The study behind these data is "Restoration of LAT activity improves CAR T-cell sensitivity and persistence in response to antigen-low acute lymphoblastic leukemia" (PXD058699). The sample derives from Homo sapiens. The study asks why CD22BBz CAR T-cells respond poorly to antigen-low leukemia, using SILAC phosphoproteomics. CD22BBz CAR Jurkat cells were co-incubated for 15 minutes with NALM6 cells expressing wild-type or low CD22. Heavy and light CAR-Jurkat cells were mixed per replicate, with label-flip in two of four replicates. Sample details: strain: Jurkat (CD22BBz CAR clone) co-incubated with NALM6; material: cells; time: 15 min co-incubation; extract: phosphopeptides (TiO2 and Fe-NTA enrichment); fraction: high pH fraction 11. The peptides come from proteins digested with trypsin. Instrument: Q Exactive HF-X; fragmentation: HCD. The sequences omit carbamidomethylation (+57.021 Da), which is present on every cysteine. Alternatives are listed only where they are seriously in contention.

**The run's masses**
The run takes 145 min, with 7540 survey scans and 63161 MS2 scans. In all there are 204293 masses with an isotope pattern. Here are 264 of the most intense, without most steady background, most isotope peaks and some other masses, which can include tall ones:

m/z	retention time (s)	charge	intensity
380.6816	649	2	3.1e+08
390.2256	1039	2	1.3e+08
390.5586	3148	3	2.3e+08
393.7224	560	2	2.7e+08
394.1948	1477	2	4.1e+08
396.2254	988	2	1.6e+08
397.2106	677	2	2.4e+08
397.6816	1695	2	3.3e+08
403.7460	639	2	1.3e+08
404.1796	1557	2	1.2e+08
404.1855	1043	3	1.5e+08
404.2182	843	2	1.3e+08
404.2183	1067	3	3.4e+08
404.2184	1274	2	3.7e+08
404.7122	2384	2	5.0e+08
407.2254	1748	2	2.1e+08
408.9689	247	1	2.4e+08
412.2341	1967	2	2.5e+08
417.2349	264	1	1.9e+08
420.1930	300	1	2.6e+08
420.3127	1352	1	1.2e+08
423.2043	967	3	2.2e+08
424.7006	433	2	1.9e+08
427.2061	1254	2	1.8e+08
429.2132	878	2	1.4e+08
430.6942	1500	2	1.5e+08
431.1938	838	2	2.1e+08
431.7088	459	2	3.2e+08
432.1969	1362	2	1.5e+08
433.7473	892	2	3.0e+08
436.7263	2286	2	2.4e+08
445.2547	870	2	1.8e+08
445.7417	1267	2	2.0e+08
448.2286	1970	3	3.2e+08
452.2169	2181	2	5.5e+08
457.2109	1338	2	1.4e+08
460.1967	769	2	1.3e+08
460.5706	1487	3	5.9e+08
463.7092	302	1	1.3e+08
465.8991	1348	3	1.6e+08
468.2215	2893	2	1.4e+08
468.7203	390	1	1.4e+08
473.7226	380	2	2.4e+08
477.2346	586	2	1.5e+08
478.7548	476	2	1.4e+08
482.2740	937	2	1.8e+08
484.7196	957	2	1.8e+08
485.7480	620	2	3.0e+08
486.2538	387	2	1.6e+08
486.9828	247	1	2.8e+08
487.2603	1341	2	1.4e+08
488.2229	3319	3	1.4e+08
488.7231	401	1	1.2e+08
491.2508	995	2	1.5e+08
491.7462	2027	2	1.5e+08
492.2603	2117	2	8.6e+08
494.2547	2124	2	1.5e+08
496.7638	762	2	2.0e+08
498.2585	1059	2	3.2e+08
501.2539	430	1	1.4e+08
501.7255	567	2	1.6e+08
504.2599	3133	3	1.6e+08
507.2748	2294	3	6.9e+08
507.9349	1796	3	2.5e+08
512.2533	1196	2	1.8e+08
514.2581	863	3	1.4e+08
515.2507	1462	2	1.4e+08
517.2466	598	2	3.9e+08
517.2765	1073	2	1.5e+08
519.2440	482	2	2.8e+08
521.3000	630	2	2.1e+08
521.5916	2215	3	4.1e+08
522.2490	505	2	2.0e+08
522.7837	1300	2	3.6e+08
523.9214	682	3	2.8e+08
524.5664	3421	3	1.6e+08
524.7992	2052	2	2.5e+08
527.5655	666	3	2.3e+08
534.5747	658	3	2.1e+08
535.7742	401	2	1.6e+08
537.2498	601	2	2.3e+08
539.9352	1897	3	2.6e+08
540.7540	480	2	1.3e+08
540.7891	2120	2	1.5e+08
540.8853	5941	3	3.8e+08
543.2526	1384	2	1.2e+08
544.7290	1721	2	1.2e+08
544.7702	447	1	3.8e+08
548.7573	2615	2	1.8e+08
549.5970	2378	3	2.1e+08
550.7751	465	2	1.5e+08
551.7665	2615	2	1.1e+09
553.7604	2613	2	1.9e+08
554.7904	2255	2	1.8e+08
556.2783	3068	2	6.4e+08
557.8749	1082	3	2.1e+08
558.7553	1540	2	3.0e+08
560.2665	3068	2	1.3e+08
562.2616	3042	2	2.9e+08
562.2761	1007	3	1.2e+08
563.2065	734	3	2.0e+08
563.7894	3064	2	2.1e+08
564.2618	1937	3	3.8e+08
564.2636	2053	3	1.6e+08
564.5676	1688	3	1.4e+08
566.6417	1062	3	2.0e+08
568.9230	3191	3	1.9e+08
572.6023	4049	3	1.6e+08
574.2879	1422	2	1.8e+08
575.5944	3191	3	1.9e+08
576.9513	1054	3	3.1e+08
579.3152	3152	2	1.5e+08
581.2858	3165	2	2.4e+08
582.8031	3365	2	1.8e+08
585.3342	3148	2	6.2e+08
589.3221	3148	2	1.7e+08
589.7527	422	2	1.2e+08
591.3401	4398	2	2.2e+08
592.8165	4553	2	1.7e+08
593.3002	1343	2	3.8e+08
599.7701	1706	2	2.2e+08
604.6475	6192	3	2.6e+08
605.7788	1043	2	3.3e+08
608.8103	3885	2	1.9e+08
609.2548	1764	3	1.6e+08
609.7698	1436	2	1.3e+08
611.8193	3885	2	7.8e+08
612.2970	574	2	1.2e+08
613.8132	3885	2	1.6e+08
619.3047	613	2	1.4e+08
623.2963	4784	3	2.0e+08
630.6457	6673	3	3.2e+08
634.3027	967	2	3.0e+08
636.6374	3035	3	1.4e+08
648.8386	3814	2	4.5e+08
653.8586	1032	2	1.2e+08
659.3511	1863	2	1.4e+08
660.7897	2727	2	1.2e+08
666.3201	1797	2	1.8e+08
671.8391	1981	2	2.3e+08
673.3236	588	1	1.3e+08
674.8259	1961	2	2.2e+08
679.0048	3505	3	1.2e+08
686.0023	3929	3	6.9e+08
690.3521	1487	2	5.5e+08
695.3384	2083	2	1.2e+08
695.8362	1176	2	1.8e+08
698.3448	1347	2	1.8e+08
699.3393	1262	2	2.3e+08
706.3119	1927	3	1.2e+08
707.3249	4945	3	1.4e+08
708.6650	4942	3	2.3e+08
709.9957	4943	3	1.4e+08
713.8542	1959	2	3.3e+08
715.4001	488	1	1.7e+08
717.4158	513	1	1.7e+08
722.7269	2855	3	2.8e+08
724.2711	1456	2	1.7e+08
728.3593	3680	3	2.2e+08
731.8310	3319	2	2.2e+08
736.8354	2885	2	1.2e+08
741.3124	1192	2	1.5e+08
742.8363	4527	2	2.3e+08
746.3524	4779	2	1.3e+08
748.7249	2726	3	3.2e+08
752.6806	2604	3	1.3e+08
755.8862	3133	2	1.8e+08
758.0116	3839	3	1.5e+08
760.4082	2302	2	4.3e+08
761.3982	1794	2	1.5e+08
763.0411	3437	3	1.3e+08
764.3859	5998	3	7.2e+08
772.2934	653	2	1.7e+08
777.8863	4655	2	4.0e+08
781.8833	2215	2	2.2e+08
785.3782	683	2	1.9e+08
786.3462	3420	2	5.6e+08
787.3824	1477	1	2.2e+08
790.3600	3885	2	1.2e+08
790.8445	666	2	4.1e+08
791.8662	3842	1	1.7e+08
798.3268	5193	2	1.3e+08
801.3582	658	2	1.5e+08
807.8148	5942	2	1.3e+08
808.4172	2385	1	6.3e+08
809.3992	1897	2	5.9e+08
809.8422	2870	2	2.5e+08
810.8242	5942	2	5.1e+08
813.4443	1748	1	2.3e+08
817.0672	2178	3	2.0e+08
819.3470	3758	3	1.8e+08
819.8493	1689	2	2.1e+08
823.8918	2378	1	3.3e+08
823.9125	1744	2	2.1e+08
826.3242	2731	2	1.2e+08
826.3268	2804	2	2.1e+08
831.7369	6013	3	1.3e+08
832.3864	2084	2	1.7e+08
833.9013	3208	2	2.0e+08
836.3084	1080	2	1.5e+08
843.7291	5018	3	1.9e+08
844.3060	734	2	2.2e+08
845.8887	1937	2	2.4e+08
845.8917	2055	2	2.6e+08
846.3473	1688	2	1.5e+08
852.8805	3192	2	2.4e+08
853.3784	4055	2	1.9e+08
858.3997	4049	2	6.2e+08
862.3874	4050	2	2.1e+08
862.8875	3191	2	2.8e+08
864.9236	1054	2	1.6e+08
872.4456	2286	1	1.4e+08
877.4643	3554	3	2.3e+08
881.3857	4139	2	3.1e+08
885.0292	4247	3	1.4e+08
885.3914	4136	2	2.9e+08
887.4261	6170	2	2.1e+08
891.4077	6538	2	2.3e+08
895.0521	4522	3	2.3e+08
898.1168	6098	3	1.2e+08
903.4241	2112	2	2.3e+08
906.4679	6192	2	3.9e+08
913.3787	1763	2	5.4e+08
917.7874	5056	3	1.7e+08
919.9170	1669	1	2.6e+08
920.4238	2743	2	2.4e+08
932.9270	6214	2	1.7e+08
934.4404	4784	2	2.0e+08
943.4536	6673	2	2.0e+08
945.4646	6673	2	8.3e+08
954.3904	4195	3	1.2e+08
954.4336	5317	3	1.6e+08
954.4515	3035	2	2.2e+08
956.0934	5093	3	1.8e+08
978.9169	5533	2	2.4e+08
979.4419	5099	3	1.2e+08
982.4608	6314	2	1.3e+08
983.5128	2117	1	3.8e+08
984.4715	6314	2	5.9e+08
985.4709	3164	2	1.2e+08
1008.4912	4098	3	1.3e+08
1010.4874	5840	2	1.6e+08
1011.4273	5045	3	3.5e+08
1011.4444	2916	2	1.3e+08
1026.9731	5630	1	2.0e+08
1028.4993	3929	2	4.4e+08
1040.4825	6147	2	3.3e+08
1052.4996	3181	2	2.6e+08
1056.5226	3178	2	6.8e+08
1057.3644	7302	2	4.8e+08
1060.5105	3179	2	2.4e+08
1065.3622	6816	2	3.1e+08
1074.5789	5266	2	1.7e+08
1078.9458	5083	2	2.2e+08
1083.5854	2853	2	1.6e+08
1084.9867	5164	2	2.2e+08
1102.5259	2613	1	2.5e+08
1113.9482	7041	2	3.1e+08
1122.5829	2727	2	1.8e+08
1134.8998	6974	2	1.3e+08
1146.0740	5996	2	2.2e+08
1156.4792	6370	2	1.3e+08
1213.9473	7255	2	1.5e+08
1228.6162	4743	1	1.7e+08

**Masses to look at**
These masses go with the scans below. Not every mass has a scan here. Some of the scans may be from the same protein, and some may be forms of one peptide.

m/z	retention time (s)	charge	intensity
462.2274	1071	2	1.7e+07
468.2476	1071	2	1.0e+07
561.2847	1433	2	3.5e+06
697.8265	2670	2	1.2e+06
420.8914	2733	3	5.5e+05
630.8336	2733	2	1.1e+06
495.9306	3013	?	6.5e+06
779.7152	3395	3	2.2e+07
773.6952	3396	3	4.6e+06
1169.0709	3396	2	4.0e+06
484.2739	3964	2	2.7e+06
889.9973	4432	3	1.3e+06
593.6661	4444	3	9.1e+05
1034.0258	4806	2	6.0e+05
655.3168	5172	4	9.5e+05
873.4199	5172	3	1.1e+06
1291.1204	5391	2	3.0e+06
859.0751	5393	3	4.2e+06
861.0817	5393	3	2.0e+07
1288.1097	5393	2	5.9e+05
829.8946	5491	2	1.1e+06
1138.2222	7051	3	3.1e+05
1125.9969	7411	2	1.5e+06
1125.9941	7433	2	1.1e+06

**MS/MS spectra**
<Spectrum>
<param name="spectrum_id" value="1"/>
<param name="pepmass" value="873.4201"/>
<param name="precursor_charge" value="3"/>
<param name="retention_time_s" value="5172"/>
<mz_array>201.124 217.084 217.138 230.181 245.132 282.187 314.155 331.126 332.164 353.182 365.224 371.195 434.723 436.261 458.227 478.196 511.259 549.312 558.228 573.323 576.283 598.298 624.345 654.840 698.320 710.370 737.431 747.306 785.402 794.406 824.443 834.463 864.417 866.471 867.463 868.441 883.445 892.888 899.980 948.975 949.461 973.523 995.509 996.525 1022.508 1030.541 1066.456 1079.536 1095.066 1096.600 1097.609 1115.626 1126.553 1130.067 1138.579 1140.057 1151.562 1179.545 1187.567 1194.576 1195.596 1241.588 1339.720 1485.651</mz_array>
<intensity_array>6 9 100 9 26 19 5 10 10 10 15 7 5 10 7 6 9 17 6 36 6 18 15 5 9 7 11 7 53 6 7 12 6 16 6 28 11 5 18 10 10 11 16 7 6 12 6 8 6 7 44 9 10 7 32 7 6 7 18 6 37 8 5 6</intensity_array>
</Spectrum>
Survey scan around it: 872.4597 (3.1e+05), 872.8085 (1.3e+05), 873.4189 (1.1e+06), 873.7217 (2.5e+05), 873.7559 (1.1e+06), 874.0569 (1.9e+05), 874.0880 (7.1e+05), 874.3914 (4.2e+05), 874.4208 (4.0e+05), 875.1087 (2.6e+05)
Best hit: MLSENFMSLQEIPK(+4.03)T(+79.97)PDHAPSR(+6.02) [99%]
Labelled peaks:
  201.124 LS internal
  217.084 SE internal
  217.138 a2
  230.181 PK(+4.03) internal
  245.132 b2
  314.155 b3-H2O
  331.126 SEN internal
  332.164 b3
  353.182 LQE-H2O internal
  365.224 y3
  371.195 LQE internal
  434.723 y8-H3PO4(2+)
  436.261 y4
  458.227 SLQE internal
  478.196 SENF internal
  549.312 y10-H3PO4(2+)
  558.228 b5-NH3
  573.323 y5
  598.298 y10(2+)
  654.840 y11(2+)
  785.402 y7
  834.463 y15-H3PO4(2+)
  868.441 y8-H3PO4
  883.445 y15(2+)
  899.980 y16-H3PO4(2+)
  948.975 y16(2+)
  973.523 y17-H3PO4(2+)
  1022.508 y17(2+)
  1030.541 y18-H3PO4(2+)
  1079.536 y18(2+)
  1095.066 y19-H3PO4(2+)
  1097.609 y10-H3PO4
  1138.579 y20-H3PO4(2+)
  1187.567 y20(2+)
  1195.596 y10
  1339.720 y12-H3PO4

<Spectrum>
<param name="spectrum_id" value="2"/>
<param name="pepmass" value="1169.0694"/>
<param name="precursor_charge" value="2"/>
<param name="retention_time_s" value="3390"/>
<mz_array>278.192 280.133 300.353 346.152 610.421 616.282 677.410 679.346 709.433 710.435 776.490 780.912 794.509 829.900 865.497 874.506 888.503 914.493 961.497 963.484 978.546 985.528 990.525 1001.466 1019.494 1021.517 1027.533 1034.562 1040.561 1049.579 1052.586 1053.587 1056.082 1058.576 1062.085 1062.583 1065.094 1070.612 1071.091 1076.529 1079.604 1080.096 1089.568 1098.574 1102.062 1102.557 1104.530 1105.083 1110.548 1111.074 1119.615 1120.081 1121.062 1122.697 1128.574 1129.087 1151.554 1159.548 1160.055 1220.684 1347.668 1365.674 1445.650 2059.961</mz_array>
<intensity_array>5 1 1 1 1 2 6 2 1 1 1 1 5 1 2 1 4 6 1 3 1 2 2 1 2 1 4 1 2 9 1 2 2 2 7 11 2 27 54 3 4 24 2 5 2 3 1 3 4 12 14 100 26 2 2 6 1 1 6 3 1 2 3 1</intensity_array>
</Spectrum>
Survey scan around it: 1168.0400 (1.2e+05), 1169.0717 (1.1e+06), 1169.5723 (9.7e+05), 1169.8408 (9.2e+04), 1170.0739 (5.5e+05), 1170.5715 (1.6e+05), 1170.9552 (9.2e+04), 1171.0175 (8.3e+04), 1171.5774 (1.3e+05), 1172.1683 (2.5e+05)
Best hit: GQPEGPLPSSS(+79.97)PR(+6.02)S(+79.97)PSGLR(+6.02)PR(+6.02) [60%]; or GQPEGPLPS(+79.97)SSPR(+6.02)S(+79.97)PSGLR(+6.02)PR(+6.02) [15%]; or GQPEGPLPSS(+79.97)SPR(+6.02)S(+79.97)PSGLR(+6.02)PR(+6.02) [10%]; or other [15%]
Labelled peaks for the first candidate:
  278.192 y2
  610.421 y5
  679.346 b7
  776.490 y7-H2O
  780.912 y14-H3PO4(2+)
  794.509 y7
  829.900 y14(2+)
  914.493 y17-H3PO4(2+)
  961.497 y8
  963.484 y17(2+)
  1019.494 b11-H3PO4
  1027.533 y19-H3PO4(2+)
  1076.529 y19(2+)
  1120.081 prec-H3PO4(2+)
  1122.697 y10-H3PO4
  1160.055 prec-H2O(2+)
  1220.684 y10
  1445.650 b14-H3PO4
  2059.961 b19

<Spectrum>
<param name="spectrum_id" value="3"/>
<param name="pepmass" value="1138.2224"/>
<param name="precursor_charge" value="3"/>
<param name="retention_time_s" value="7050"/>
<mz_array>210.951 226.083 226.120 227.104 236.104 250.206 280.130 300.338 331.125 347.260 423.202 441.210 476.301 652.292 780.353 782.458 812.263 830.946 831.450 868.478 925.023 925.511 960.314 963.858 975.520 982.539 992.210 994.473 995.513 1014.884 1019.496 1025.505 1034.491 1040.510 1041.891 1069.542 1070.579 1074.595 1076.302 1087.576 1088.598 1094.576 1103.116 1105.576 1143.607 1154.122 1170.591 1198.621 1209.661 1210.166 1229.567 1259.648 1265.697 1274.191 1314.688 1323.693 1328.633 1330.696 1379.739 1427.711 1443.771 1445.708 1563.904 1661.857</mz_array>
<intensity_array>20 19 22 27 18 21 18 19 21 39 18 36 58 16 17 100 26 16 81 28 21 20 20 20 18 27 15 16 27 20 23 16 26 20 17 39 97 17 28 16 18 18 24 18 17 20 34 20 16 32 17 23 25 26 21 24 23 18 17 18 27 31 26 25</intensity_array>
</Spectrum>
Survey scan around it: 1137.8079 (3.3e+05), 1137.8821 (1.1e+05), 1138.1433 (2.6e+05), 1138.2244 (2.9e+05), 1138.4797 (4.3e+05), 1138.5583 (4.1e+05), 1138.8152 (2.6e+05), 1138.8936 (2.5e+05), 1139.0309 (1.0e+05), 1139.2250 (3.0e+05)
Best hit: SSSS(+79.97)PELQTLQDILGDPGDK(+4.03)ADVGR(+6.02)LS(+79.97)PEVK(+4.03) [45%]; or S(+79.97)SSSPELQTLQDILGDPGDK(+4.03)ADVGR(+6.02)LS(+79.97)PEVK(+4.03) [30%]; or SS(+79.97)SSPELQTLQDILGDPGDK(+4.03)ADVGR(+6.02)LS(+79.97)PEVK(+4.03) [10%]; or SSS(+79.97)SPELQTLQDILGDPGDK(+4.03)ADVGR(+6.02)LS(+79.97)PEVK(+4.03) [5%]
Labelled peaks for the first candidate:
  250.206 y2
  331.125 b4-H3PO4
  476.301 y4
  782.458 y15-H3PO4(2+)
  831.450 y15(2+)
  868.478 y17-H3PO4(2+)
  925.023 y18-H3PO4(2+)
  975.520 y8
  1074.595 y9
  1103.116 y21-H3PO4(2+)
  1105.576 prec-H3PO4(3+)
  1170.591 b23-H3PO4(2+)
  1210.166 y23-H3PO4(2+)
  1274.191 y24-H3PO4(2+)
  1314.688 y24-NH3(2+)
  1379.739 y25(2+)
  1443.771 y27-H3PO4(2+)
  1563.904 y15-H3PO4
  1661.857 y15

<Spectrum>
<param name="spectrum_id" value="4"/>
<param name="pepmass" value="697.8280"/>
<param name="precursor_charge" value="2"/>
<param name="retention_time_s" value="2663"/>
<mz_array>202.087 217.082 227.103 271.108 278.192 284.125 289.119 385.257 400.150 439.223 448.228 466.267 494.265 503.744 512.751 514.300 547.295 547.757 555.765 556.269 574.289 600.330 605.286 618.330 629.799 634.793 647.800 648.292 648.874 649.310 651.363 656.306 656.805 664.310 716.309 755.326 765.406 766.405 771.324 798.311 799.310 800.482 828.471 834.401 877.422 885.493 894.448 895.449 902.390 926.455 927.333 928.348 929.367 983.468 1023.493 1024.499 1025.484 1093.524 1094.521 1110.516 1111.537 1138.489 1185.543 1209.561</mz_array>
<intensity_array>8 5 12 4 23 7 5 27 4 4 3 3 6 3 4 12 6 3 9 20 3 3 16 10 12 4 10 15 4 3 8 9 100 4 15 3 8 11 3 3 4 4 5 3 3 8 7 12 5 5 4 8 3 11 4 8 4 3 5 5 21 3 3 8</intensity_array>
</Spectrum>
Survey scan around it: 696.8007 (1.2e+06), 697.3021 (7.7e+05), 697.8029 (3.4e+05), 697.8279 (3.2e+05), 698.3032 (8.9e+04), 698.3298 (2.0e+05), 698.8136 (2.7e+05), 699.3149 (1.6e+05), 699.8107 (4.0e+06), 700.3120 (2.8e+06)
Best hit: GQPEGPLPSSS(+79.97)PR(+6.02) [60%]; or GQPEGPLPS(+79.97)SSPR(+6.02) [10%]; or GQPEGPLPSS(+79.97)SPR(+6.02) [5%]; or other [25%]
Labelled peaks for the first candidate:
  278.192 y2
  547.757 y10-H2O(2+)
  605.286 y11(2+)
  618.330 y6-H3PO4
  716.309 y6
  828.471 y8-H3PO4
  885.493 y9-H3PO4
  926.455 y8
  983.468 y9
  1209.561 y11

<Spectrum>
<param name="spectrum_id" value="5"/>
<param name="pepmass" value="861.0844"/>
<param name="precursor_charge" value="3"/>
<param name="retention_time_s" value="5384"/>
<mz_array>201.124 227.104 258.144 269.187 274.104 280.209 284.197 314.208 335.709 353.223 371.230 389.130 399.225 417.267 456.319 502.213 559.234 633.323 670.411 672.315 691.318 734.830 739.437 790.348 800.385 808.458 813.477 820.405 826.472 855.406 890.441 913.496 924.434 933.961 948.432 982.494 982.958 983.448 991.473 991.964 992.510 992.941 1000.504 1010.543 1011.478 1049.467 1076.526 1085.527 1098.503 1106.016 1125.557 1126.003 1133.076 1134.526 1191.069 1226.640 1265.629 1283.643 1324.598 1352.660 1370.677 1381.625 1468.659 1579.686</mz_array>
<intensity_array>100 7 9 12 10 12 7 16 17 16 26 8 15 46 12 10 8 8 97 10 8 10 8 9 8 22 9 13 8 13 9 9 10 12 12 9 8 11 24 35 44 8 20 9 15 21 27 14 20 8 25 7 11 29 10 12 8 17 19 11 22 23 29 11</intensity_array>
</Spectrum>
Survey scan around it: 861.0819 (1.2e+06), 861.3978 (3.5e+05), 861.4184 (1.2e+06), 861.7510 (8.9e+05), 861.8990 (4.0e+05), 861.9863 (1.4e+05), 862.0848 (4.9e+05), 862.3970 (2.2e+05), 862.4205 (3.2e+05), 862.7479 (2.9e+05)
Best hit: SLLGLDSGELQSGPESSSS(+79.97)PGVHVR(+6.02) [95%]
Labelled peaks:
  201.124 b2
  227.104 PE internal
  274.104 SGE internal
  280.209 y2
  284.197 LLG internal
  314.208 b3
  335.709 y6(2+)
  353.223 b4-H2O
  371.230 b4
  389.130 DSGE internal
  399.225 LGLD internal
  417.267 y3
  670.411 y6
  691.318 y13(2+)
  734.830 y14(2+)
  739.437 y7-H3PO4
  790.348 y15-NH3(2+)
  826.472 y8-H3PO4
  855.406 y16(2+)
  913.496 y9-H3PO4
  924.434 y8
  948.432 y18(2+)
  982.958 y19-H2O(2+)
  983.448 y19-NH3(2+)
  991.964 y19(2+)
  1011.478 y9
  1049.467 y20(2+)
  1085.527 y22-H3PO4(2+)
  1098.503 y10
  1106.016 y21(2+)
  1126.003 y22-NH3(2+)
  1134.526 y22(2+)
  1191.069 y23(2+)
  1226.640 y12-H3PO4
  1283.643 y13-H3PO4
  1324.598 y12
  1370.677 y14-H3PO4
  1381.625 y13
  1468.659 y14
  1579.686 y15-NH3

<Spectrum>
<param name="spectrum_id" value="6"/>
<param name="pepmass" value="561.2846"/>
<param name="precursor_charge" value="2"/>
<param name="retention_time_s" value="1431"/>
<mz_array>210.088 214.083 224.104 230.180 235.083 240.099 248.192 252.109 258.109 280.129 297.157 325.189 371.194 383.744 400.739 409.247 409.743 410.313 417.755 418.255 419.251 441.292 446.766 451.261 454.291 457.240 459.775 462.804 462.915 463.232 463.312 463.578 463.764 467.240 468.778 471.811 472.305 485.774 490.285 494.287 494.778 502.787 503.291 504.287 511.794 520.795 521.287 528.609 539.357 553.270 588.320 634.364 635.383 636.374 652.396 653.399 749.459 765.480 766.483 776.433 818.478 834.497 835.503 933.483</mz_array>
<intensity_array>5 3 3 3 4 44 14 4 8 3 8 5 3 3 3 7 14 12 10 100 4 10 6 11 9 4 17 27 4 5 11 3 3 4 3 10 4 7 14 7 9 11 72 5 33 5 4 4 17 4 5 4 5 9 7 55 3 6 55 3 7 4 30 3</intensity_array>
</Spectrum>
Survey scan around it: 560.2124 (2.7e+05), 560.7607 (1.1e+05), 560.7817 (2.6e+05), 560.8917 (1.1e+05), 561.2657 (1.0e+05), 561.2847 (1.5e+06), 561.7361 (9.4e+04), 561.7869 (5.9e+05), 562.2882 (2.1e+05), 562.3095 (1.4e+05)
Best hit: STS(+79.97)LNER(+6.02)PK(+4.03) [99%]
Labelled peaks:
  230.180 y2-H2O
  248.192 y2
  258.109 b3-H3PO4
  371.194 b4-H3PO4
  383.744 y6(2+)
  410.313 y3
  418.255 y7-H3PO4(2+)
  467.240 y7(2+)
  468.778 y8-H3PO4(2+)
  539.357 y4
  635.383 y5-H2O
  636.374 y5-NH3
  653.399 y5
  749.459 y6-NH3
  766.483 y6
  835.503 y7-H3PO4
  933.483 y7

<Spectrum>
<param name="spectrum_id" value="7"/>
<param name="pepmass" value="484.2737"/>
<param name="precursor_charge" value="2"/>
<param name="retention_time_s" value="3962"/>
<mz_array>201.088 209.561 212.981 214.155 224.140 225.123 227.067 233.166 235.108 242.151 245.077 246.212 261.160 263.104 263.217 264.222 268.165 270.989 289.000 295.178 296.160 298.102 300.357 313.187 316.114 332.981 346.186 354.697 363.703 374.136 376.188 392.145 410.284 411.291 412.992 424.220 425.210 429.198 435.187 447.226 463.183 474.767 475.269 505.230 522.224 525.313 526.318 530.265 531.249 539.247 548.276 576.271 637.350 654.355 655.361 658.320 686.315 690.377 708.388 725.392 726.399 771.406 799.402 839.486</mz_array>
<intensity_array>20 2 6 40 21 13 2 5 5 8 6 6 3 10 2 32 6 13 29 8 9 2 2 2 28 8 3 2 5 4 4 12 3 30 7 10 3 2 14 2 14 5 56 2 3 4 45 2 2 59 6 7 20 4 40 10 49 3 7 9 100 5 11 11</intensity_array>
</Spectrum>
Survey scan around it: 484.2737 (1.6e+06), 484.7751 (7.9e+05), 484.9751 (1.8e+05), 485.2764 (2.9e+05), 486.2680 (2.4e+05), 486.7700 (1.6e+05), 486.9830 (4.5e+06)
Best hit: QLAEDFLK(+4.03) [99%]
Labelled peaks:
  201.088 AE internal
  214.155 a2
  224.140 b2-H2O
  225.123 b2-NH3
  227.067 ED-H2O internal
  233.166 FL-CO internal
  235.108 DF-CO internal
  242.151 b2
  245.077 ED internal
  246.212 y2-H2O
  261.160 FL internal
  263.104 DF internal
  264.222 y2
  295.178 b3-H2O
  296.160 b3-NH3
  298.102 AED-H2O internal
  313.187 b3
  316.114 AED internal
  354.697 y6-H2O(2+)
  363.703 y6(2+)
  374.136 EDF-H2O internal
  376.188 DFL internal
  392.145 EDF internal
  411.291 y3
  424.220 b4-H2O
  429.198 LAED internal
  463.183 AEDF internal
  475.269 prec-H2O(2+)
  505.230 EDFL internal
  526.318 y4
  539.247 b5-H2O
  637.350 y5-H2O
  655.361 y5
  686.315 b6-H2O
  708.388 y6-H2O
  726.399 y6
  799.402 b7-H2O
  839.486 y7

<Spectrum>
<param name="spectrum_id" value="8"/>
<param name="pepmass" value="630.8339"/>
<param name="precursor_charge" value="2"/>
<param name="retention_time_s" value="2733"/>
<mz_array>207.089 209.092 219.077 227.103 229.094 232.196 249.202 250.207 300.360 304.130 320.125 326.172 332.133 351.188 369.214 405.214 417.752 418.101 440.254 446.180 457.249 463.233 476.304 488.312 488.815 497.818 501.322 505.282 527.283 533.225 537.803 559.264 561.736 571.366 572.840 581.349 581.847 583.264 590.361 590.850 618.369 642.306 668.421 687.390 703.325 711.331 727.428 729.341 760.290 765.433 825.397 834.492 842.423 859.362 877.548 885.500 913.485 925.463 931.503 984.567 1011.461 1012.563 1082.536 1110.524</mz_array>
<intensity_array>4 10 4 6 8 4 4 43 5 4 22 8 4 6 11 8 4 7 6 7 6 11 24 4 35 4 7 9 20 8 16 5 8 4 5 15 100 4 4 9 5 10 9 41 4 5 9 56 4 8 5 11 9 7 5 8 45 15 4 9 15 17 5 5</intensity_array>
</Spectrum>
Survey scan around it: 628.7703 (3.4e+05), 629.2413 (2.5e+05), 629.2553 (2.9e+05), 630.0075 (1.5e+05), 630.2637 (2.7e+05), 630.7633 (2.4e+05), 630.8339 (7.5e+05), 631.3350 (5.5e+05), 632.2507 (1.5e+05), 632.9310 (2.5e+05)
Best hit: ADVGR(+6.02)LS(+79.97)PEVK(+4.03) [99%]
Labelled peaks:
  209.092 PE-H2O internal
  227.103 PE internal
  232.196 y2-H2O
  250.207 y2
  326.172 PEV internal
  457.249 b9-H3PO4(2+)
  476.304 y4
  488.815 y9-H3PO4(2+)
  505.282 b5
  537.803 y9(2+)
  581.847 prec-H3PO4(2+)
  618.369 b6
  687.390 b7-H3PO4
  877.548 y8-H3PO4
  913.485 b9-H3PO4
  1011.461 b9
  1012.563 b10-H3PO4
  1082.536 a10
  1110.524 b10

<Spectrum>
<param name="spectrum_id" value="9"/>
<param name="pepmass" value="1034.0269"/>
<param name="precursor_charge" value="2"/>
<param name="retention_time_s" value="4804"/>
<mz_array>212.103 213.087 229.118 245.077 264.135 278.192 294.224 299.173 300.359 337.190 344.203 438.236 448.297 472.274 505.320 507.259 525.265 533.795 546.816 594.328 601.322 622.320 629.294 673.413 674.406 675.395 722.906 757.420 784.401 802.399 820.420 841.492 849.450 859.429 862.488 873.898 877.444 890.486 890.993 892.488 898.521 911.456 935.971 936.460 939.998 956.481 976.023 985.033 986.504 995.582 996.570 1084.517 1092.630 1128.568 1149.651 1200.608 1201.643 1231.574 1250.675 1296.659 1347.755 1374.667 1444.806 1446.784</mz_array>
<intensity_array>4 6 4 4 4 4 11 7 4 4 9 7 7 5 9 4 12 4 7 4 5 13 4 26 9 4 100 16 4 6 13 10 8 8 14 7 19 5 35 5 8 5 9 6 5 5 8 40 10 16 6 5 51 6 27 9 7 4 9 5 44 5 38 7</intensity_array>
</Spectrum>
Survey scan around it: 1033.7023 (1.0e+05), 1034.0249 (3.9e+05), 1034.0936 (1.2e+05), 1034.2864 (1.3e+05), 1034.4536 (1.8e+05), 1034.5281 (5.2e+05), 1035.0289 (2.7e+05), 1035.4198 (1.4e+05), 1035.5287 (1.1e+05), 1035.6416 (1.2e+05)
Best hit: TSGPLS(+79.97)PPTGPPGPAPAGPAVR(+6.02) [99%]
Labelled peaks:
  337.190 PAPA internal
  438.236 b5-H2O
  448.297 y4
  505.320 y5
  507.259 PTGPPG internal
  525.265 b6-H3PO4
  546.816 y12(2+)
  622.320 b7-H3PO4
  673.413 y7
  722.906 y16(2+)
  757.420 y17-H3PO4(2+)
  820.420 b9-H3PO4
  841.492 y9
  862.488 y19-H3PO4(2+)
  877.444 b10-H3PO4
  890.993 y20-H3PO4(2+)
  898.521 y10
  911.456 y19(2+)
  939.998 y20(2+)
  985.033 prec-H3PO4(2+)
  995.582 y11
  1092.630 y12
  1128.568 b13-H3PO4
  1149.651 y13
  1250.675 y14
  1296.659 b15-H3PO4
  1347.755 y15
  1444.806 y16

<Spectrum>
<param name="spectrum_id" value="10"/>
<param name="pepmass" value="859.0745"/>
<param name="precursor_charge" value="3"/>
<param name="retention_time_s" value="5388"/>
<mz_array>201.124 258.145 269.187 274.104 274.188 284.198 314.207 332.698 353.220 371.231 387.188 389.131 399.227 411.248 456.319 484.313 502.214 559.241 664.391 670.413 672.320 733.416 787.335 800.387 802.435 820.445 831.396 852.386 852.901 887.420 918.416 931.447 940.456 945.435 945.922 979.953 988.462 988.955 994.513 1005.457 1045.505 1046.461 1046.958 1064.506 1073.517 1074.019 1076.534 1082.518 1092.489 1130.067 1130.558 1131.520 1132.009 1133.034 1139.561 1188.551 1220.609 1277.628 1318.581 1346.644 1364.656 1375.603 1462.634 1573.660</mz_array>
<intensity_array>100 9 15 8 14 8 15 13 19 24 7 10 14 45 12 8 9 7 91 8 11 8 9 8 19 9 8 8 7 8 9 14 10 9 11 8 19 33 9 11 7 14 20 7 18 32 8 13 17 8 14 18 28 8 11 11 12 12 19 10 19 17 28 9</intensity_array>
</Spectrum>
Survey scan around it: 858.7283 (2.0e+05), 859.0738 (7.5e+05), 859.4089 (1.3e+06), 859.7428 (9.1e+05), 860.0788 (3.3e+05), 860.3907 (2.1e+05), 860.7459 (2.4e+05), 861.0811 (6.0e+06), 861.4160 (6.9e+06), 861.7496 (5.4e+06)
Relative to scan 5, the neutral mass is about 6.03 Da lighter. The peaks in common include that scan's b2, b3 and b4. Moved by the same mass, divided by the ion's charge: scan 5's y3 to 411.248, y6 to 664.391, y6(2+) to 332.698, y8 to 918.416, y9 to 1005.457.
Best hit: SLLGLDSGELQSGPESSSS(+79.97)PGVHVR [98%]
Labelled peaks:
  201.124 b2
  274.104 SGE internal
  274.188 y2
  284.198 LLG internal
  314.207 b3
  332.698 y6(2+)
  353.220 b4-H2O
  371.231 b4
  387.188 SGEL internal
  389.131 DSGE internal
  399.227 LGLD internal
  411.248 y3
  456.319 a5
  484.313 b5
  664.391 y6
  733.416 y7-H3PO4
  787.335 y15-NH3(2+)
  820.445 y8-H3PO4
  831.396 y7
  852.386 y16(2+)
  918.416 y8
  945.435 y18(2+)
  979.953 y19-H2O(2+)
  988.955 y19(2+)
  994.513 y10-H3PO4
  1005.457 y9
  1046.461 y20(2+)
  1046.958 y20(2+) 13C
  1082.518 y22-H3PO4(2+)
  1092.489 y10
  1131.520 y22(2+)
  1220.609 y12-H3PO4
  1277.628 y13-H3PO4
  1318.581 y12
  1364.656 y14-H3PO4
  1375.603 y13
  1462.634 y14
  1573.660 y15-NH3

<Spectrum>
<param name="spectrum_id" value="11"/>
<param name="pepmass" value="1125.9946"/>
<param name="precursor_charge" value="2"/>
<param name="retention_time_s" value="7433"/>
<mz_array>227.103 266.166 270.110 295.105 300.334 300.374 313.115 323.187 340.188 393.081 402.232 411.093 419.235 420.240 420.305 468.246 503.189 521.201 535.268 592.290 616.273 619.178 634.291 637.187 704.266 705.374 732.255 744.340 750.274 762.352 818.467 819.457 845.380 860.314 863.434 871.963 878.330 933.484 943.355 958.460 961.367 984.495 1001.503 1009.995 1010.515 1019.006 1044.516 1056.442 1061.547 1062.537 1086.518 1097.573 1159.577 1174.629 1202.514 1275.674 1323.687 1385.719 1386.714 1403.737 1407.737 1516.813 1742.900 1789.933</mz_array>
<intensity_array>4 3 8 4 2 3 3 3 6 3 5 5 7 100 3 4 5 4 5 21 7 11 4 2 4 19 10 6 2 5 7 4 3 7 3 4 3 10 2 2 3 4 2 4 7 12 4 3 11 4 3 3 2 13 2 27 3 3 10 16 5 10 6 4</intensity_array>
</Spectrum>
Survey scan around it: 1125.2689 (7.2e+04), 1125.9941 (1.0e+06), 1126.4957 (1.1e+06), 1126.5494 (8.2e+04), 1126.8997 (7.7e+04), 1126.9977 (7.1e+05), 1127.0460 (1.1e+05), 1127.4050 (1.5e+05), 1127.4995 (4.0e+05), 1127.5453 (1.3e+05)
Best hit: SS(+79.97)SS(+79.97)PELQTLQDILGDPGDK(+4.03) [35%]; or SSS(+79.97)S(+79.97)PELQTLQDILGDPGDK(+4.03) [25%]; or S(+79.97)SSS(+79.97)PELQTLQDILGDPGDK(+4.03) [20%]; or SS(+79.97)S(+79.97)SPELQTLQDILGDPGDK(+4.03) [10%]
Labelled peaks for the first candidate:
  227.103 PE internal
  266.166 y2
  270.110 GDP internal
  323.187 y3
  340.188 PEL internal
  402.232 y4-H2O
  411.093 b4-H3PO4
  420.240 y4
  468.246 PELQ internal
  535.268 y5
  592.290 y6
  637.187 b6-H3PO4
  705.374 y7
  750.274 b7-H3PO4
  871.963 y16(2+)
  878.330 b8-H3PO4
  933.484 y9
  1044.516 y10-NH3
  1061.547 y10
  1174.629 y11
  1275.674 y12
  1385.719 y13-H2O
  1386.714 y13-NH3
  1403.737 y13
  1516.813 y14
  1742.900 y16

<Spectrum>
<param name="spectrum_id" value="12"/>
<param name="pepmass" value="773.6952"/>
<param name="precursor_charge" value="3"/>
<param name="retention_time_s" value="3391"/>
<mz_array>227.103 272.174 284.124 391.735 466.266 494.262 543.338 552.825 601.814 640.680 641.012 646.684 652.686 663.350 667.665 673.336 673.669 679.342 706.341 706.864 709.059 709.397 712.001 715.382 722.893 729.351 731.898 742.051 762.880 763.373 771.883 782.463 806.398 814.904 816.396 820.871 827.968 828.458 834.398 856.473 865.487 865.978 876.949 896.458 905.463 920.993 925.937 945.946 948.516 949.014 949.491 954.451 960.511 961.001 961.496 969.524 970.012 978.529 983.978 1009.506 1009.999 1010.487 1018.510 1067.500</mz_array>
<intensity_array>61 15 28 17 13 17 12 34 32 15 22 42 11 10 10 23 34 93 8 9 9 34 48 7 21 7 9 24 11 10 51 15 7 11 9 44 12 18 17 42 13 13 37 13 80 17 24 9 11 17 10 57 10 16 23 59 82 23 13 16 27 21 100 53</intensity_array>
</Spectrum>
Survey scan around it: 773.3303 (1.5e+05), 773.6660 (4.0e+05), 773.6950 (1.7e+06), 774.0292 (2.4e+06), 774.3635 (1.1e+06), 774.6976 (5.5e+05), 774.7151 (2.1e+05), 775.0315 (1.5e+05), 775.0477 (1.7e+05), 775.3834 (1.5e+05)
Best hit: GQPEGPLPSSS(+79.97)PRS(+79.97)PSGLRPR [80%]; or GQPEGPLPSS(+79.97)SPRS(+79.97)PSGLRPR [5%]; or other [15%]
Labelled peaks for the first candidate:
  272.174 y2
  284.124 PEG internal
  391.735 y7(2+)
  494.262 PEGPL internal
  552.825 y10-H3PO4(2+)
  601.814 y10(2+)
  679.342 b7
  712.001 y19(3+)
  771.883 y14-H3PO4(2+)
  782.463 y7
  820.871 y14(2+)
  876.949 y16-H3PO4(2+)
  905.463 y17-H3PO4(2+)
  925.937 y16(2+)
  945.946 y17-NH3(2+)
  954.451 y17(2+)
  1018.510 y19-H3PO4(2+)
  1067.500 y19(2+)

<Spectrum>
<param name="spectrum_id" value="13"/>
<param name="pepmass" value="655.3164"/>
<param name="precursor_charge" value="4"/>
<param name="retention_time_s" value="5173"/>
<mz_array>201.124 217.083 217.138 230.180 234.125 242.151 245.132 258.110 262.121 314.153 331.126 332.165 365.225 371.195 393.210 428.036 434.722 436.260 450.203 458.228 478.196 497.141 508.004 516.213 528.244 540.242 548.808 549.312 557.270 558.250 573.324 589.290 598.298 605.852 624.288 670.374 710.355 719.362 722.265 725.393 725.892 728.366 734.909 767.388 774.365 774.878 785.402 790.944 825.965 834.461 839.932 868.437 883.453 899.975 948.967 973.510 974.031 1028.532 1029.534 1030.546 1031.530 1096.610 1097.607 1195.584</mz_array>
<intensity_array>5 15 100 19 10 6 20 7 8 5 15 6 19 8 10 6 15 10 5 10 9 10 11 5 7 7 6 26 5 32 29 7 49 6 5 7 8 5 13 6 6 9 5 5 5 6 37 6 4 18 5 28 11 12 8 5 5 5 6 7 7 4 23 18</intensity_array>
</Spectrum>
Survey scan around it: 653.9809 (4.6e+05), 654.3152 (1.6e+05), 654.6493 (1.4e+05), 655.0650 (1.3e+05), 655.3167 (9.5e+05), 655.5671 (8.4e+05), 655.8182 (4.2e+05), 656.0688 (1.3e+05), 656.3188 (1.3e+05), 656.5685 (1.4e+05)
Same neutral mass as scan 1, in a different charge state and at about the same time. The peaks in common include that scan's y3, y4, y5, y7, y10, y10(2+), y15(2+) and y16(2+).
Best hit: MLSENFMSLQEIPK(+4.03)T(+79.97)PDHAPSR(+6.02) [99%]
Labelled peaks:
  201.124 LS internal
  217.083 SE internal
  217.138 a2
  230.180 PK(+4.03) internal
  234.125 NF-CO internal
  242.151 LQ internal
  245.132 b2
  258.110 QE internal
  262.121 NF internal
  314.153 b3-H2O
  331.126 SEN internal
  332.165 b3
  365.225 y3
  371.195 LQE internal
  393.210 y7(2+)
  434.722 y8-H3PO4(2+)
  436.260 y4
  458.228 SLQE internal
  478.196 SENF internal
  549.312 y10-H3PO4(2+)
  573.324 y5
  598.298 y10(2+)
  605.852 y11-H3PO4(2+)
  670.374 y12-H3PO4(2+)
  710.355 y12-H2O(2+)
  719.362 y12(2+)
  767.388 y7-H2O
  774.878 y13-NH3(2+)
  785.402 y7
  790.944 y14-H3PO4(2+)
  834.461 y15-H3PO4(2+)
  839.932 y14(2+)
  868.437 y8-H3PO4
  883.453 y15(2+)
  899.975 y16-H3PO4(2+)
  948.967 y16(2+)
  973.510 y17-H3PO4(2+)
  1030.546 y18-H3PO4(2+)
  1097.607 y10-H3PO4
  1195.584 y10

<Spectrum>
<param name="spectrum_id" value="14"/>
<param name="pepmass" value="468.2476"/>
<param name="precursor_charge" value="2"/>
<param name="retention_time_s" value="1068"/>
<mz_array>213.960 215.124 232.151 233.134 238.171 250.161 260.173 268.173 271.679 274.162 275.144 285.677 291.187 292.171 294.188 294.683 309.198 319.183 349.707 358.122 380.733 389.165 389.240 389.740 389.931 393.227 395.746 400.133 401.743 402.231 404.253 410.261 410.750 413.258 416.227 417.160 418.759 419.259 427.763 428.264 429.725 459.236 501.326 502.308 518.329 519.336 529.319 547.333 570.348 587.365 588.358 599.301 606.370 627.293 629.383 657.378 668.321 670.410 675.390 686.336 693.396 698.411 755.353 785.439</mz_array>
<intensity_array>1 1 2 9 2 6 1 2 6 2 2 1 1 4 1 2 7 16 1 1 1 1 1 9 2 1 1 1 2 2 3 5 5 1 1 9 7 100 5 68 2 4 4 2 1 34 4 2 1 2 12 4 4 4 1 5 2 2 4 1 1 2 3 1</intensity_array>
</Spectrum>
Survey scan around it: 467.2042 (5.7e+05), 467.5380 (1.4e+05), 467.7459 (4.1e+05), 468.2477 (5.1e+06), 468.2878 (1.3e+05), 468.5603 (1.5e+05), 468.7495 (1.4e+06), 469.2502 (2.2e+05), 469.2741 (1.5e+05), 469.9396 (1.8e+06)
Best hit: SR(+6.02)S(+79.97)PIQR(+6.02) [85%]; or SR(+6.02)S(+79.97)PLQR(+6.02) [10%]
Labelled peaks for the first candidate:
  232.151 b2-H2O
  233.134 b2-NH3
  250.161 b2
  260.173 y4(2+)
  291.187 y2-H2O
  292.171 y2-NH3
  294.683 y5-H3PO4(2+)
  309.198 y2
  319.183 b3-H3PO4
  389.165 a3
  400.133 b3-NH3
  417.160 b3
  419.259 prec-H3PO4(2+)
  459.236 prec-H2O(2+)
  501.326 y4-H2O
  502.308 y4-NH3
  519.336 y4
  529.319 b5-H3PO4
  588.358 y5-H3PO4
  599.301 a5
  627.293 b5
  657.378 b6-H3PO4
  668.321 y5-H2O
  686.336 y5
  755.353 b6

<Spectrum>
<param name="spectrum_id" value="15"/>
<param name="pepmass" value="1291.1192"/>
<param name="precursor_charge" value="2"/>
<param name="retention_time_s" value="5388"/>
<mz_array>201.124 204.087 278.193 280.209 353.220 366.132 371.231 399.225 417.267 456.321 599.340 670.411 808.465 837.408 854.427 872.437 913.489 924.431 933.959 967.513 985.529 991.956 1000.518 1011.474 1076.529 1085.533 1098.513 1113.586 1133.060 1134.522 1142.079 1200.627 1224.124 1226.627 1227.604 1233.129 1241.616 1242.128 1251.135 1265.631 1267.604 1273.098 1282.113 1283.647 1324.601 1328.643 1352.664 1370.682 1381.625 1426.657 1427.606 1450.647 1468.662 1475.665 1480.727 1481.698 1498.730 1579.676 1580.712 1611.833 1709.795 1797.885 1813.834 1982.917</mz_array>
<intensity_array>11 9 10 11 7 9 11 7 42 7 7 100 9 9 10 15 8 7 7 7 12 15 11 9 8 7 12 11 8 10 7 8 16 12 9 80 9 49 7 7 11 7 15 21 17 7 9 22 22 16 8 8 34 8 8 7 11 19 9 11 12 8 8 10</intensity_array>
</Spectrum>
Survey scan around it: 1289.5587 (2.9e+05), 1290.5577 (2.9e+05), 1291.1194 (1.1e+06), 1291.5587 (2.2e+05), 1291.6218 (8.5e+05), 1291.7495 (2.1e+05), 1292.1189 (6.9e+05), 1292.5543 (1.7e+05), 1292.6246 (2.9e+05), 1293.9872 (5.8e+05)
Same neutral mass as scan 5, at another charge and at about the same time. Shared peaks include scan 5's y8, y9, y10, y12, y13, y14, y19(2+) and y22(2+).
Best hit: SLLGLDSGELQSGPESSSS(+79.97)PGVHVR(+6.02) [98%]
Labelled peaks:
  201.124 b2
  280.209 y2
  353.220 b4-H2O
  371.231 b4
  399.225 LGLD internal
  417.267 y3
  599.340 b6
  670.411 y6
  837.408 y7
  854.427 b9-H2O
  872.437 b9
  913.489 y9-H3PO4
  924.431 y8
  967.513 b10-H2O
  985.529 b10
  991.956 y19(2+)
  1000.518 y10-H3PO4
  1011.474 y9
  1085.533 y22-H3PO4(2+)
  1098.513 y10
  1113.586 b11
  1134.522 y22(2+)
  1142.079 y23-H3PO4(2+)
  1200.627 b12
  1226.627 y12-H3PO4
  1242.128 prec-H3PO4(2+)
  1282.113 prec-H2O(2+)
  1283.647 y13-H3PO4
  1324.601 y12
  1370.682 y14-H3PO4
  1381.625 y13
  1450.647 y14-H2O
  1468.662 y14
  1498.730 y15-H3PO4
  1579.676 y15-NH3
  1611.833 y16-H3PO4
  1709.795 y16
  1797.885 y18-H3PO4
  1813.834 b19-H3PO4
  1982.917 y19

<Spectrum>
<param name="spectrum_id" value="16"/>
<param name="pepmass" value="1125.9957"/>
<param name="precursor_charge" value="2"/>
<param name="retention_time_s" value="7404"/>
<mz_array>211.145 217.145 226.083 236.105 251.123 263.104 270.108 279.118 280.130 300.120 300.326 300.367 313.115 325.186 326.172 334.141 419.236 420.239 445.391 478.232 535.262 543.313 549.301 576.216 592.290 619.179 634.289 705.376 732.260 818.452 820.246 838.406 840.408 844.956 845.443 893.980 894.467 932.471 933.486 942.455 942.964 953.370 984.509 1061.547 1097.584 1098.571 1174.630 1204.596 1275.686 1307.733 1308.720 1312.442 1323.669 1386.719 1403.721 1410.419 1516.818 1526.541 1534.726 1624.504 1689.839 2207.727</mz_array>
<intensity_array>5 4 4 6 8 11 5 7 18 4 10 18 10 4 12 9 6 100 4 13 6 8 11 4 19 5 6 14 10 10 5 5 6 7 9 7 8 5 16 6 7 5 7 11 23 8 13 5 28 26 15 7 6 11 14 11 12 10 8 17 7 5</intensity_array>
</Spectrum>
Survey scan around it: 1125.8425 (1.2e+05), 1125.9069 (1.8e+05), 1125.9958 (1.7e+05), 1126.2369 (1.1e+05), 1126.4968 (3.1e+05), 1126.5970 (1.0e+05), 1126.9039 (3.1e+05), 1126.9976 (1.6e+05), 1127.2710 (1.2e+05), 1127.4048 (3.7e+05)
Best hit: SSS(+79.97)S(+79.97)PELQTLQDILGDPGDK(+4.03) [30%]; or S(+79.97)SSS(+79.97)PELQTLQDILGDPGDK(+4.03) [30%]; or SS(+79.97)SS(+79.97)PELQTLQDILGDPGDK(+4.03) [25%]; or S(+79.97)SS(+79.97)SPELQTLQDILGDPGDK(+4.03) [5%]; or other [10%]
Labelled peaks for the first candidate:
  270.108 GDP internal
  420.239 y4
  535.262 y5
  592.290 y6
  705.376 y7
  818.452 y8
  933.486 y9
  1061.547 y10
  1174.630 y11
  1275.686 y12
  1386.719 y13-NH3
  1403.721 y13
  1516.818 y14

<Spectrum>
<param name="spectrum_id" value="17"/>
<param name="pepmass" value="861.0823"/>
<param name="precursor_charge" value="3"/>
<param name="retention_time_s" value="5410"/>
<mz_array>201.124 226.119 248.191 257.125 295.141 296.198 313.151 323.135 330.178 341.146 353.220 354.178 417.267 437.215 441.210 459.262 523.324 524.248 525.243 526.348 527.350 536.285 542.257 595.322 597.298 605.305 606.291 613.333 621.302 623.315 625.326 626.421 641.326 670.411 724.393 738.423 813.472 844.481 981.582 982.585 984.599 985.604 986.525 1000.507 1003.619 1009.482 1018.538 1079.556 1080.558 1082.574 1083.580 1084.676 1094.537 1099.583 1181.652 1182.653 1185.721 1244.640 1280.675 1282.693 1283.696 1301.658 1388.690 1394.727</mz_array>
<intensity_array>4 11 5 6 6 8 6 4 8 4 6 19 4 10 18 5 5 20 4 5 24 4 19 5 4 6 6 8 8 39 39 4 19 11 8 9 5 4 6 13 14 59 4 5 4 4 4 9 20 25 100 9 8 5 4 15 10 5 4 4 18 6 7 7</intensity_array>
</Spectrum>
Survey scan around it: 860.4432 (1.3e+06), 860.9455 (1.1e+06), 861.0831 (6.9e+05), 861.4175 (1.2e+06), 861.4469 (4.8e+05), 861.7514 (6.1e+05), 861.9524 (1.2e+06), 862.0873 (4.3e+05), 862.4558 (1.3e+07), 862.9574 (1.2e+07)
Best hit: S(+79.97)LLGLDSGELQSGPESSSSPGVHVR(+6.02) [90%]
Labelled peaks:
  296.198 b3-H3PO4
  353.220 b4-H3PO4
  417.267 y3
  670.411 y6
  844.481 y8
  1009.482 y20(2+)
  1018.538 y10
  1094.537 y22(2+)
  1244.640 y12
  1301.658 y13
  1388.690 y14

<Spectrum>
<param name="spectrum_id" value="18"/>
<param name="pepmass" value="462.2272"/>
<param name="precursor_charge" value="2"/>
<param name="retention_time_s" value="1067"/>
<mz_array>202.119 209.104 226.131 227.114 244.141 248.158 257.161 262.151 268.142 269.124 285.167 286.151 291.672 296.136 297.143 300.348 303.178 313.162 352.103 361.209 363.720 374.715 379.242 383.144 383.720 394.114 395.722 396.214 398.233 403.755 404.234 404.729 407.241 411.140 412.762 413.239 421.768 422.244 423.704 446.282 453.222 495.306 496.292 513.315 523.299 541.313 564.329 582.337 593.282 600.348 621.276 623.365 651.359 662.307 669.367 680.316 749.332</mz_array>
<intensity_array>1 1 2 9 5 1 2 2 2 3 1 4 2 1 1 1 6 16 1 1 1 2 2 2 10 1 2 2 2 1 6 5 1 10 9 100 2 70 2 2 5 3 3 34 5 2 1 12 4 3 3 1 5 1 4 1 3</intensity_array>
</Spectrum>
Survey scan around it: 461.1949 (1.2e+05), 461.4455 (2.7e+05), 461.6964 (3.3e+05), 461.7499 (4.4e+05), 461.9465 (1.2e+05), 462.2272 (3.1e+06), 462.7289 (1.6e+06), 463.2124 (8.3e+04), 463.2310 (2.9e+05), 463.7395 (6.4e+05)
Best hit: SRS(+79.97)PIQR [45%]; or SRS(+79.97)PLQR [45%]
Labelled peaks for the first candidate:
  226.131 b2-H2O
  227.114 b2-NH3
  244.141 b2
  257.161 y4(2+)
  262.151 b5-H3PO4(2+)
  285.167 y2-H2O
  286.151 y2-NH3
  291.672 y5-H3PO4(2+)
  303.178 y2
  313.162 b3-H3PO4
  383.144 a3
  394.114 b3-NH3
  411.140 b3
  413.239 prec-H3PO4(2+)
  453.222 prec-H2O(2+)
  495.306 y4-H2O
  496.292 y4-NH3
  513.315 y4
  523.299 b5-H3PO4
  582.337 y5-H3PO4
  593.282 a5
  621.276 b5
  651.359 b6-H3PO4
  662.307 y5-H2O
  680.316 y5
  749.332 b6

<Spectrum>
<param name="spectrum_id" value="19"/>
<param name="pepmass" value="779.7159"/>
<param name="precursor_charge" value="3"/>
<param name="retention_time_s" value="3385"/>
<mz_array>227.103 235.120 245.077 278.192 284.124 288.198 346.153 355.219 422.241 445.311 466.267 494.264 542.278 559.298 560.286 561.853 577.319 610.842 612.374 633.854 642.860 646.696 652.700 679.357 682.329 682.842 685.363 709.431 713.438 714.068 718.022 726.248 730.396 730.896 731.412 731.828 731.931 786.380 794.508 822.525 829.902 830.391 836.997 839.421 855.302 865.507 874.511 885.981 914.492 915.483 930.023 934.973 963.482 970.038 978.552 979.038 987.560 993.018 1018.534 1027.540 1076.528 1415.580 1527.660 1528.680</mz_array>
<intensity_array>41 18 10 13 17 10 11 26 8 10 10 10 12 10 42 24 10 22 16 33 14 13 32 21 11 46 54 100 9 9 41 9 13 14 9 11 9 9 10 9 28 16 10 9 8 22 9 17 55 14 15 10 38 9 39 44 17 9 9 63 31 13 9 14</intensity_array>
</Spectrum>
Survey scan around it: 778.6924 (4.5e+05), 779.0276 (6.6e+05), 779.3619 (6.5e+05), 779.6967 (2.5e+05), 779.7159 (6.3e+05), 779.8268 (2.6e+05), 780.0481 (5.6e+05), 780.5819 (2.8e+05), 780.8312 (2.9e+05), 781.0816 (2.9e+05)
Best hit: GQPEGPLPSSS(+79.97)PR(+6.02)S(+79.97)PSGLR(+6.02)PR(+6.02) [75%]; or GQPEGPLPSSS(+79.97)PR(+6.02)SPS(+79.97)GLR(+6.02)PR(+6.02) [5%]; or other [20%]
Labelled peaks for the first candidate:
  278.192 y2
  284.124 PEG internal
  494.264 PEGPL internal
  561.853 y10-H3PO4(2+)
  610.842 y10(2+)
  718.022 y19(3+)
  794.508 y7
  829.902 y14(2+)
  885.981 y16-H3PO4(2+)
  914.492 y17-H3PO4(2+)
  934.973 y16(2+)
  963.482 y17(2+)
  1027.540 y19-H3PO4(2+)
  1076.528 y19(2+)

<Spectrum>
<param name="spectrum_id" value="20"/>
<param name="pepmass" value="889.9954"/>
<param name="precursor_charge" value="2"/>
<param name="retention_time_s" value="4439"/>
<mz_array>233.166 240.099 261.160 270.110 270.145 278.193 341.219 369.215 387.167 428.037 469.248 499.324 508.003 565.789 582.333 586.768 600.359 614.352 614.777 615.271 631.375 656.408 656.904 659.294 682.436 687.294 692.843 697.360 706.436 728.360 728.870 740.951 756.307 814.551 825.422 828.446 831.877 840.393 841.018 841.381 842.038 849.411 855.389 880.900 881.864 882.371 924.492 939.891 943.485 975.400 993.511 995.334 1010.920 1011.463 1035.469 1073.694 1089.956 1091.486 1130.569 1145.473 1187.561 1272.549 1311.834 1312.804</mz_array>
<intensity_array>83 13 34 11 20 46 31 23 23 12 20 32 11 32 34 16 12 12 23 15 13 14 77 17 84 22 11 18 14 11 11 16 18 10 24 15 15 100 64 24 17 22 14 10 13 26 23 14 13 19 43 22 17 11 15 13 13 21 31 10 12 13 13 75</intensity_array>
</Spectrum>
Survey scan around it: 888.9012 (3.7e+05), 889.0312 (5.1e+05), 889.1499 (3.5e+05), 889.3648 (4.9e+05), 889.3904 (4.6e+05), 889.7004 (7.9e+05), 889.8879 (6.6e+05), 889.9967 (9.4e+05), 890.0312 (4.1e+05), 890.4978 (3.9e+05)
Best hit: SLS(+79.97)VPAASTAK(+4.03)PPPLPR(+6.02) [50%]; or S(+79.97)LSVPAASTAK(+4.03)PPPLPR(+6.02) [30%]; or other [20%]
Labelled peaks for the first candidate:
  270.145 b3-H3PO4
  278.193 y2
  369.215 b4-H3PO4
  656.904 y13(2+)
  682.436 y6
  706.436 y14(2+)
  740.951 y15-H3PO4(2+)
  814.551 y7
  1312.804 y13

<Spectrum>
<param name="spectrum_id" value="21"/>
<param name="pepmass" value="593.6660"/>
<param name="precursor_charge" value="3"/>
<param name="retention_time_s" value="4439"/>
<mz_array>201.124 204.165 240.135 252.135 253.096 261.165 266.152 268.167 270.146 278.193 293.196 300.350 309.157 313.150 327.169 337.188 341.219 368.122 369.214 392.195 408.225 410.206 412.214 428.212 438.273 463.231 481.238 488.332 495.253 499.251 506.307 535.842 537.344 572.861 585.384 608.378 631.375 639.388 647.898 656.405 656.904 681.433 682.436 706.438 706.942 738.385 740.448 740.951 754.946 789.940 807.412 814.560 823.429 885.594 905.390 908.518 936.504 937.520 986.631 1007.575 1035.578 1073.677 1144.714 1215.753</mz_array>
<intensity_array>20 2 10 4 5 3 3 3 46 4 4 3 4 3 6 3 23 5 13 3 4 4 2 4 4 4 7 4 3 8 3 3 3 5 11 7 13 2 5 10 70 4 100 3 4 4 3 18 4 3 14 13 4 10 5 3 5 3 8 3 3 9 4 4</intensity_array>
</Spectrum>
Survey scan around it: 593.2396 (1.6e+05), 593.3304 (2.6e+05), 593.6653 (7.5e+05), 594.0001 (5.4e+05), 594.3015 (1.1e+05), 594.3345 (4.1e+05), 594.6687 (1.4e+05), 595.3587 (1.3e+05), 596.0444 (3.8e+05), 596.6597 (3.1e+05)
Best hit: SLS(+79.97)VPAASTAK(+4.03)PPPLPR(+6.02) [99%]
Labelled peaks:
  201.124 b2
  204.165 AK(+4.03) internal
  240.135 PAA internal
  261.165 y2-NH3
  268.167 VPA internal
  270.146 b3-H3PO4
  278.193 y2
  293.196 y5(2+)
  327.169 PAAS internal
  368.122 b3
  369.214 b4-H3PO4
  428.212 PAAST internal
  488.332 y4
  499.251 PAASTA internal
  537.344 y10(2+)
  572.861 y11(2+)
  585.384 y5
  608.378 y12(2+)
  647.898 y13-H2O(2+)
  656.904 y13(2+)
  682.436 y6
  706.438 y14(2+)
  706.942 y14(2+) 13C
  740.951 y15-H3PO4(2+)
  789.940 y15(2+)
  814.560 y7
  885.594 y8
  1073.677 y10
  1144.714 y11
  1215.753 y12

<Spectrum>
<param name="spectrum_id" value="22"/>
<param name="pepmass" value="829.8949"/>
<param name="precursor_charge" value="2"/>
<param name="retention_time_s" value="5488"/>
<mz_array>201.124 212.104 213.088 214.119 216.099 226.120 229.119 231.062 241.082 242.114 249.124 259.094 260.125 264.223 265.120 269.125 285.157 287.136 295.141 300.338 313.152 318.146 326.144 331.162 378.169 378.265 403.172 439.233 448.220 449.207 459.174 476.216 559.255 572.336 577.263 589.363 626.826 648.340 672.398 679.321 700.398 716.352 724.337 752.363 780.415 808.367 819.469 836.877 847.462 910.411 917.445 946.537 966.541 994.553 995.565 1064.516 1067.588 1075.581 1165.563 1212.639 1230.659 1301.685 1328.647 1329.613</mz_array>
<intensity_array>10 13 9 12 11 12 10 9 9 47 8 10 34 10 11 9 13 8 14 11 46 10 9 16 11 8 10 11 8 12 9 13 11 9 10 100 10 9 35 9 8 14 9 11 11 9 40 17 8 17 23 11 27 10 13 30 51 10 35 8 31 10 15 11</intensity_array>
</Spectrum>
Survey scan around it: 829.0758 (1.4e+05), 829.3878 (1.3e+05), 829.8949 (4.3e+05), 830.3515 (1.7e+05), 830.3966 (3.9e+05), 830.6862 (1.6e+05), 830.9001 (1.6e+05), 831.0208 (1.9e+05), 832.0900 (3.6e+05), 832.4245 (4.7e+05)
Best hit: TGTAYTFFT(+79.97)PNNIK(+4.03) [99%]
Labelled peaks:
  212.104 PN internal
  242.114 b3-H2O
  249.124 TF internal
  260.125 b3
  264.223 y2
  265.120 YT internal
  313.152 b4-H2O
  331.162 b4
  378.265 y3
  439.233 PNNI internal
  476.216 b5-H2O
  559.255 YTFF internal
  572.336 y5-NH3
  577.263 b6-H2O
  589.363 y5
  672.398 y6-H3PO4
  724.337 b7-H2O
  752.363 y6-H2O
  819.469 y7-H3PO4
  917.445 y7
  966.541 y8-H3PO4
  1064.516 y8
  1067.588 y9-H3PO4
  1165.563 y9
  1230.659 y10-H3PO4
  1301.685 y11-H3PO4

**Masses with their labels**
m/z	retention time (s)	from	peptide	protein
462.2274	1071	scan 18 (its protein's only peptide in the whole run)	SRS(+79.97)PIQR (I or L uncertain)	RNF6 (or a close relative) (rests on one peptide)
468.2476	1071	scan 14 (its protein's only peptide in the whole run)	SR(+6.02)S(+79.97)PIQR(+6.02)	RNF6 (or a close relative) (rests on one peptide)
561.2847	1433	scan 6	STS(+79.97)LNER(+6.02)PK(+4.03)	TSC2
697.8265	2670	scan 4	GQPEGPLPSSS(+79.97)PR(+6.02) (uncertain)	TSC2, if the peptide is right
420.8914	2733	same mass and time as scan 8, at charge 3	ADVGR(+6.02)LS(+79.97)PEVK(+4.03)	TSC2
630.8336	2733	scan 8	ADVGR(+6.02)LS(+79.97)PEVK(+4.03)	TSC2
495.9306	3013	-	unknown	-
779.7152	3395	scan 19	GQPEGPLPSSS(+79.97)PR(+6.02)S(+79.97)PSGLR(+6.02)PR(+6.02) (uncertain)	TSC2, if the peptide is right
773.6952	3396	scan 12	GQPEGPLPSSS(+79.97)PRS(+79.97)PSGLRPR (site uncertain)	TSC2
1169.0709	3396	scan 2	GQPEGPLPSSS(+79.97)PR(+6.02)S(+79.97)PSGLR(+6.02)PR(+6.02) (site uncertain)	TSC2
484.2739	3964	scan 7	QLAEDFLK(+4.03)	DDX5
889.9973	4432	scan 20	SLS(+79.97)VPAASTAK(+4.03)PPPLPR(+6.02) (site uncertain)	TSC2
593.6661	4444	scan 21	SLS(+79.97)VPAASTAK(+4.03)PPPLPR(+6.02)	TSC2
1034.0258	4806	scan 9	TSGPLS(+79.97)PPTGPPGPAPAGPAVR(+6.02)	TSC2
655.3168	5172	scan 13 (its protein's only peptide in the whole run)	MLSENFMSLQEIPK(+4.03)T(+79.97)PDHAPSR(+6.02)	POLR3C (rests on one peptide)
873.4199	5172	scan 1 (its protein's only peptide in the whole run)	MLSENFMSLQEIPK(+4.03)T(+79.97)PDHAPSR(+6.02)	POLR3C (rests on one peptide)
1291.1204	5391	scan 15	SLLGLDSGELQSGPESSSS(+79.97)PGVHVR(+6.02)	TSC2
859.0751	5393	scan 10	SLLGLDSGELQSGPESSSS(+79.97)PGVHVR	TSC2
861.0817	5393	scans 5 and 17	SLLGLDSGELQSGPESSSS(+79.97)PGVHVR(+6.02)	TSC2
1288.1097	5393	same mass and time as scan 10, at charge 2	SLLGLDSGELQSGPESSSS(+79.97)PGVHVR	TSC2
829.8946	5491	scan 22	TGTAYTFFT(+79.97)PNNIK(+4.03)	DDX5
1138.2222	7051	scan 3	SSSS(+79.97)PELQTLQDILGDPGDK(+4.03)ADVGR(+6.02)LS(+79.97)PEVK(+4.03) (site uncertain)	TSC2
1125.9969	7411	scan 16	SSS(+79.97)S(+79.97)PELQTLQDILGDPGDK(+4.03) (site uncertain)	TSC2
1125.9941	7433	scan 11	SS(+79.97)SS(+79.97)PELQTLQDILGDPGDK(+4.03) (site uncertain)	TSC2

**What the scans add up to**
- Scans 2, 3, 5, 6, 8, 9, 10, 11, 12, 15, 16, 17, 20 and 21: 8 peptides of Tuberin (TSC2, P49815). These scans cover residues 659-680, 937-945, 1079-1103, 1252-1268, 1385-1415 and 1439-1459 of its 1807 residues. Scans 4 and 19 may belong here too.
- Scans 7 and 22: 2 peptides of Probable ATP-dependent RNA helicase DDX5 (DDX5, P17844). These scans cover residues 288-295 and 438-451 of its 614 residues.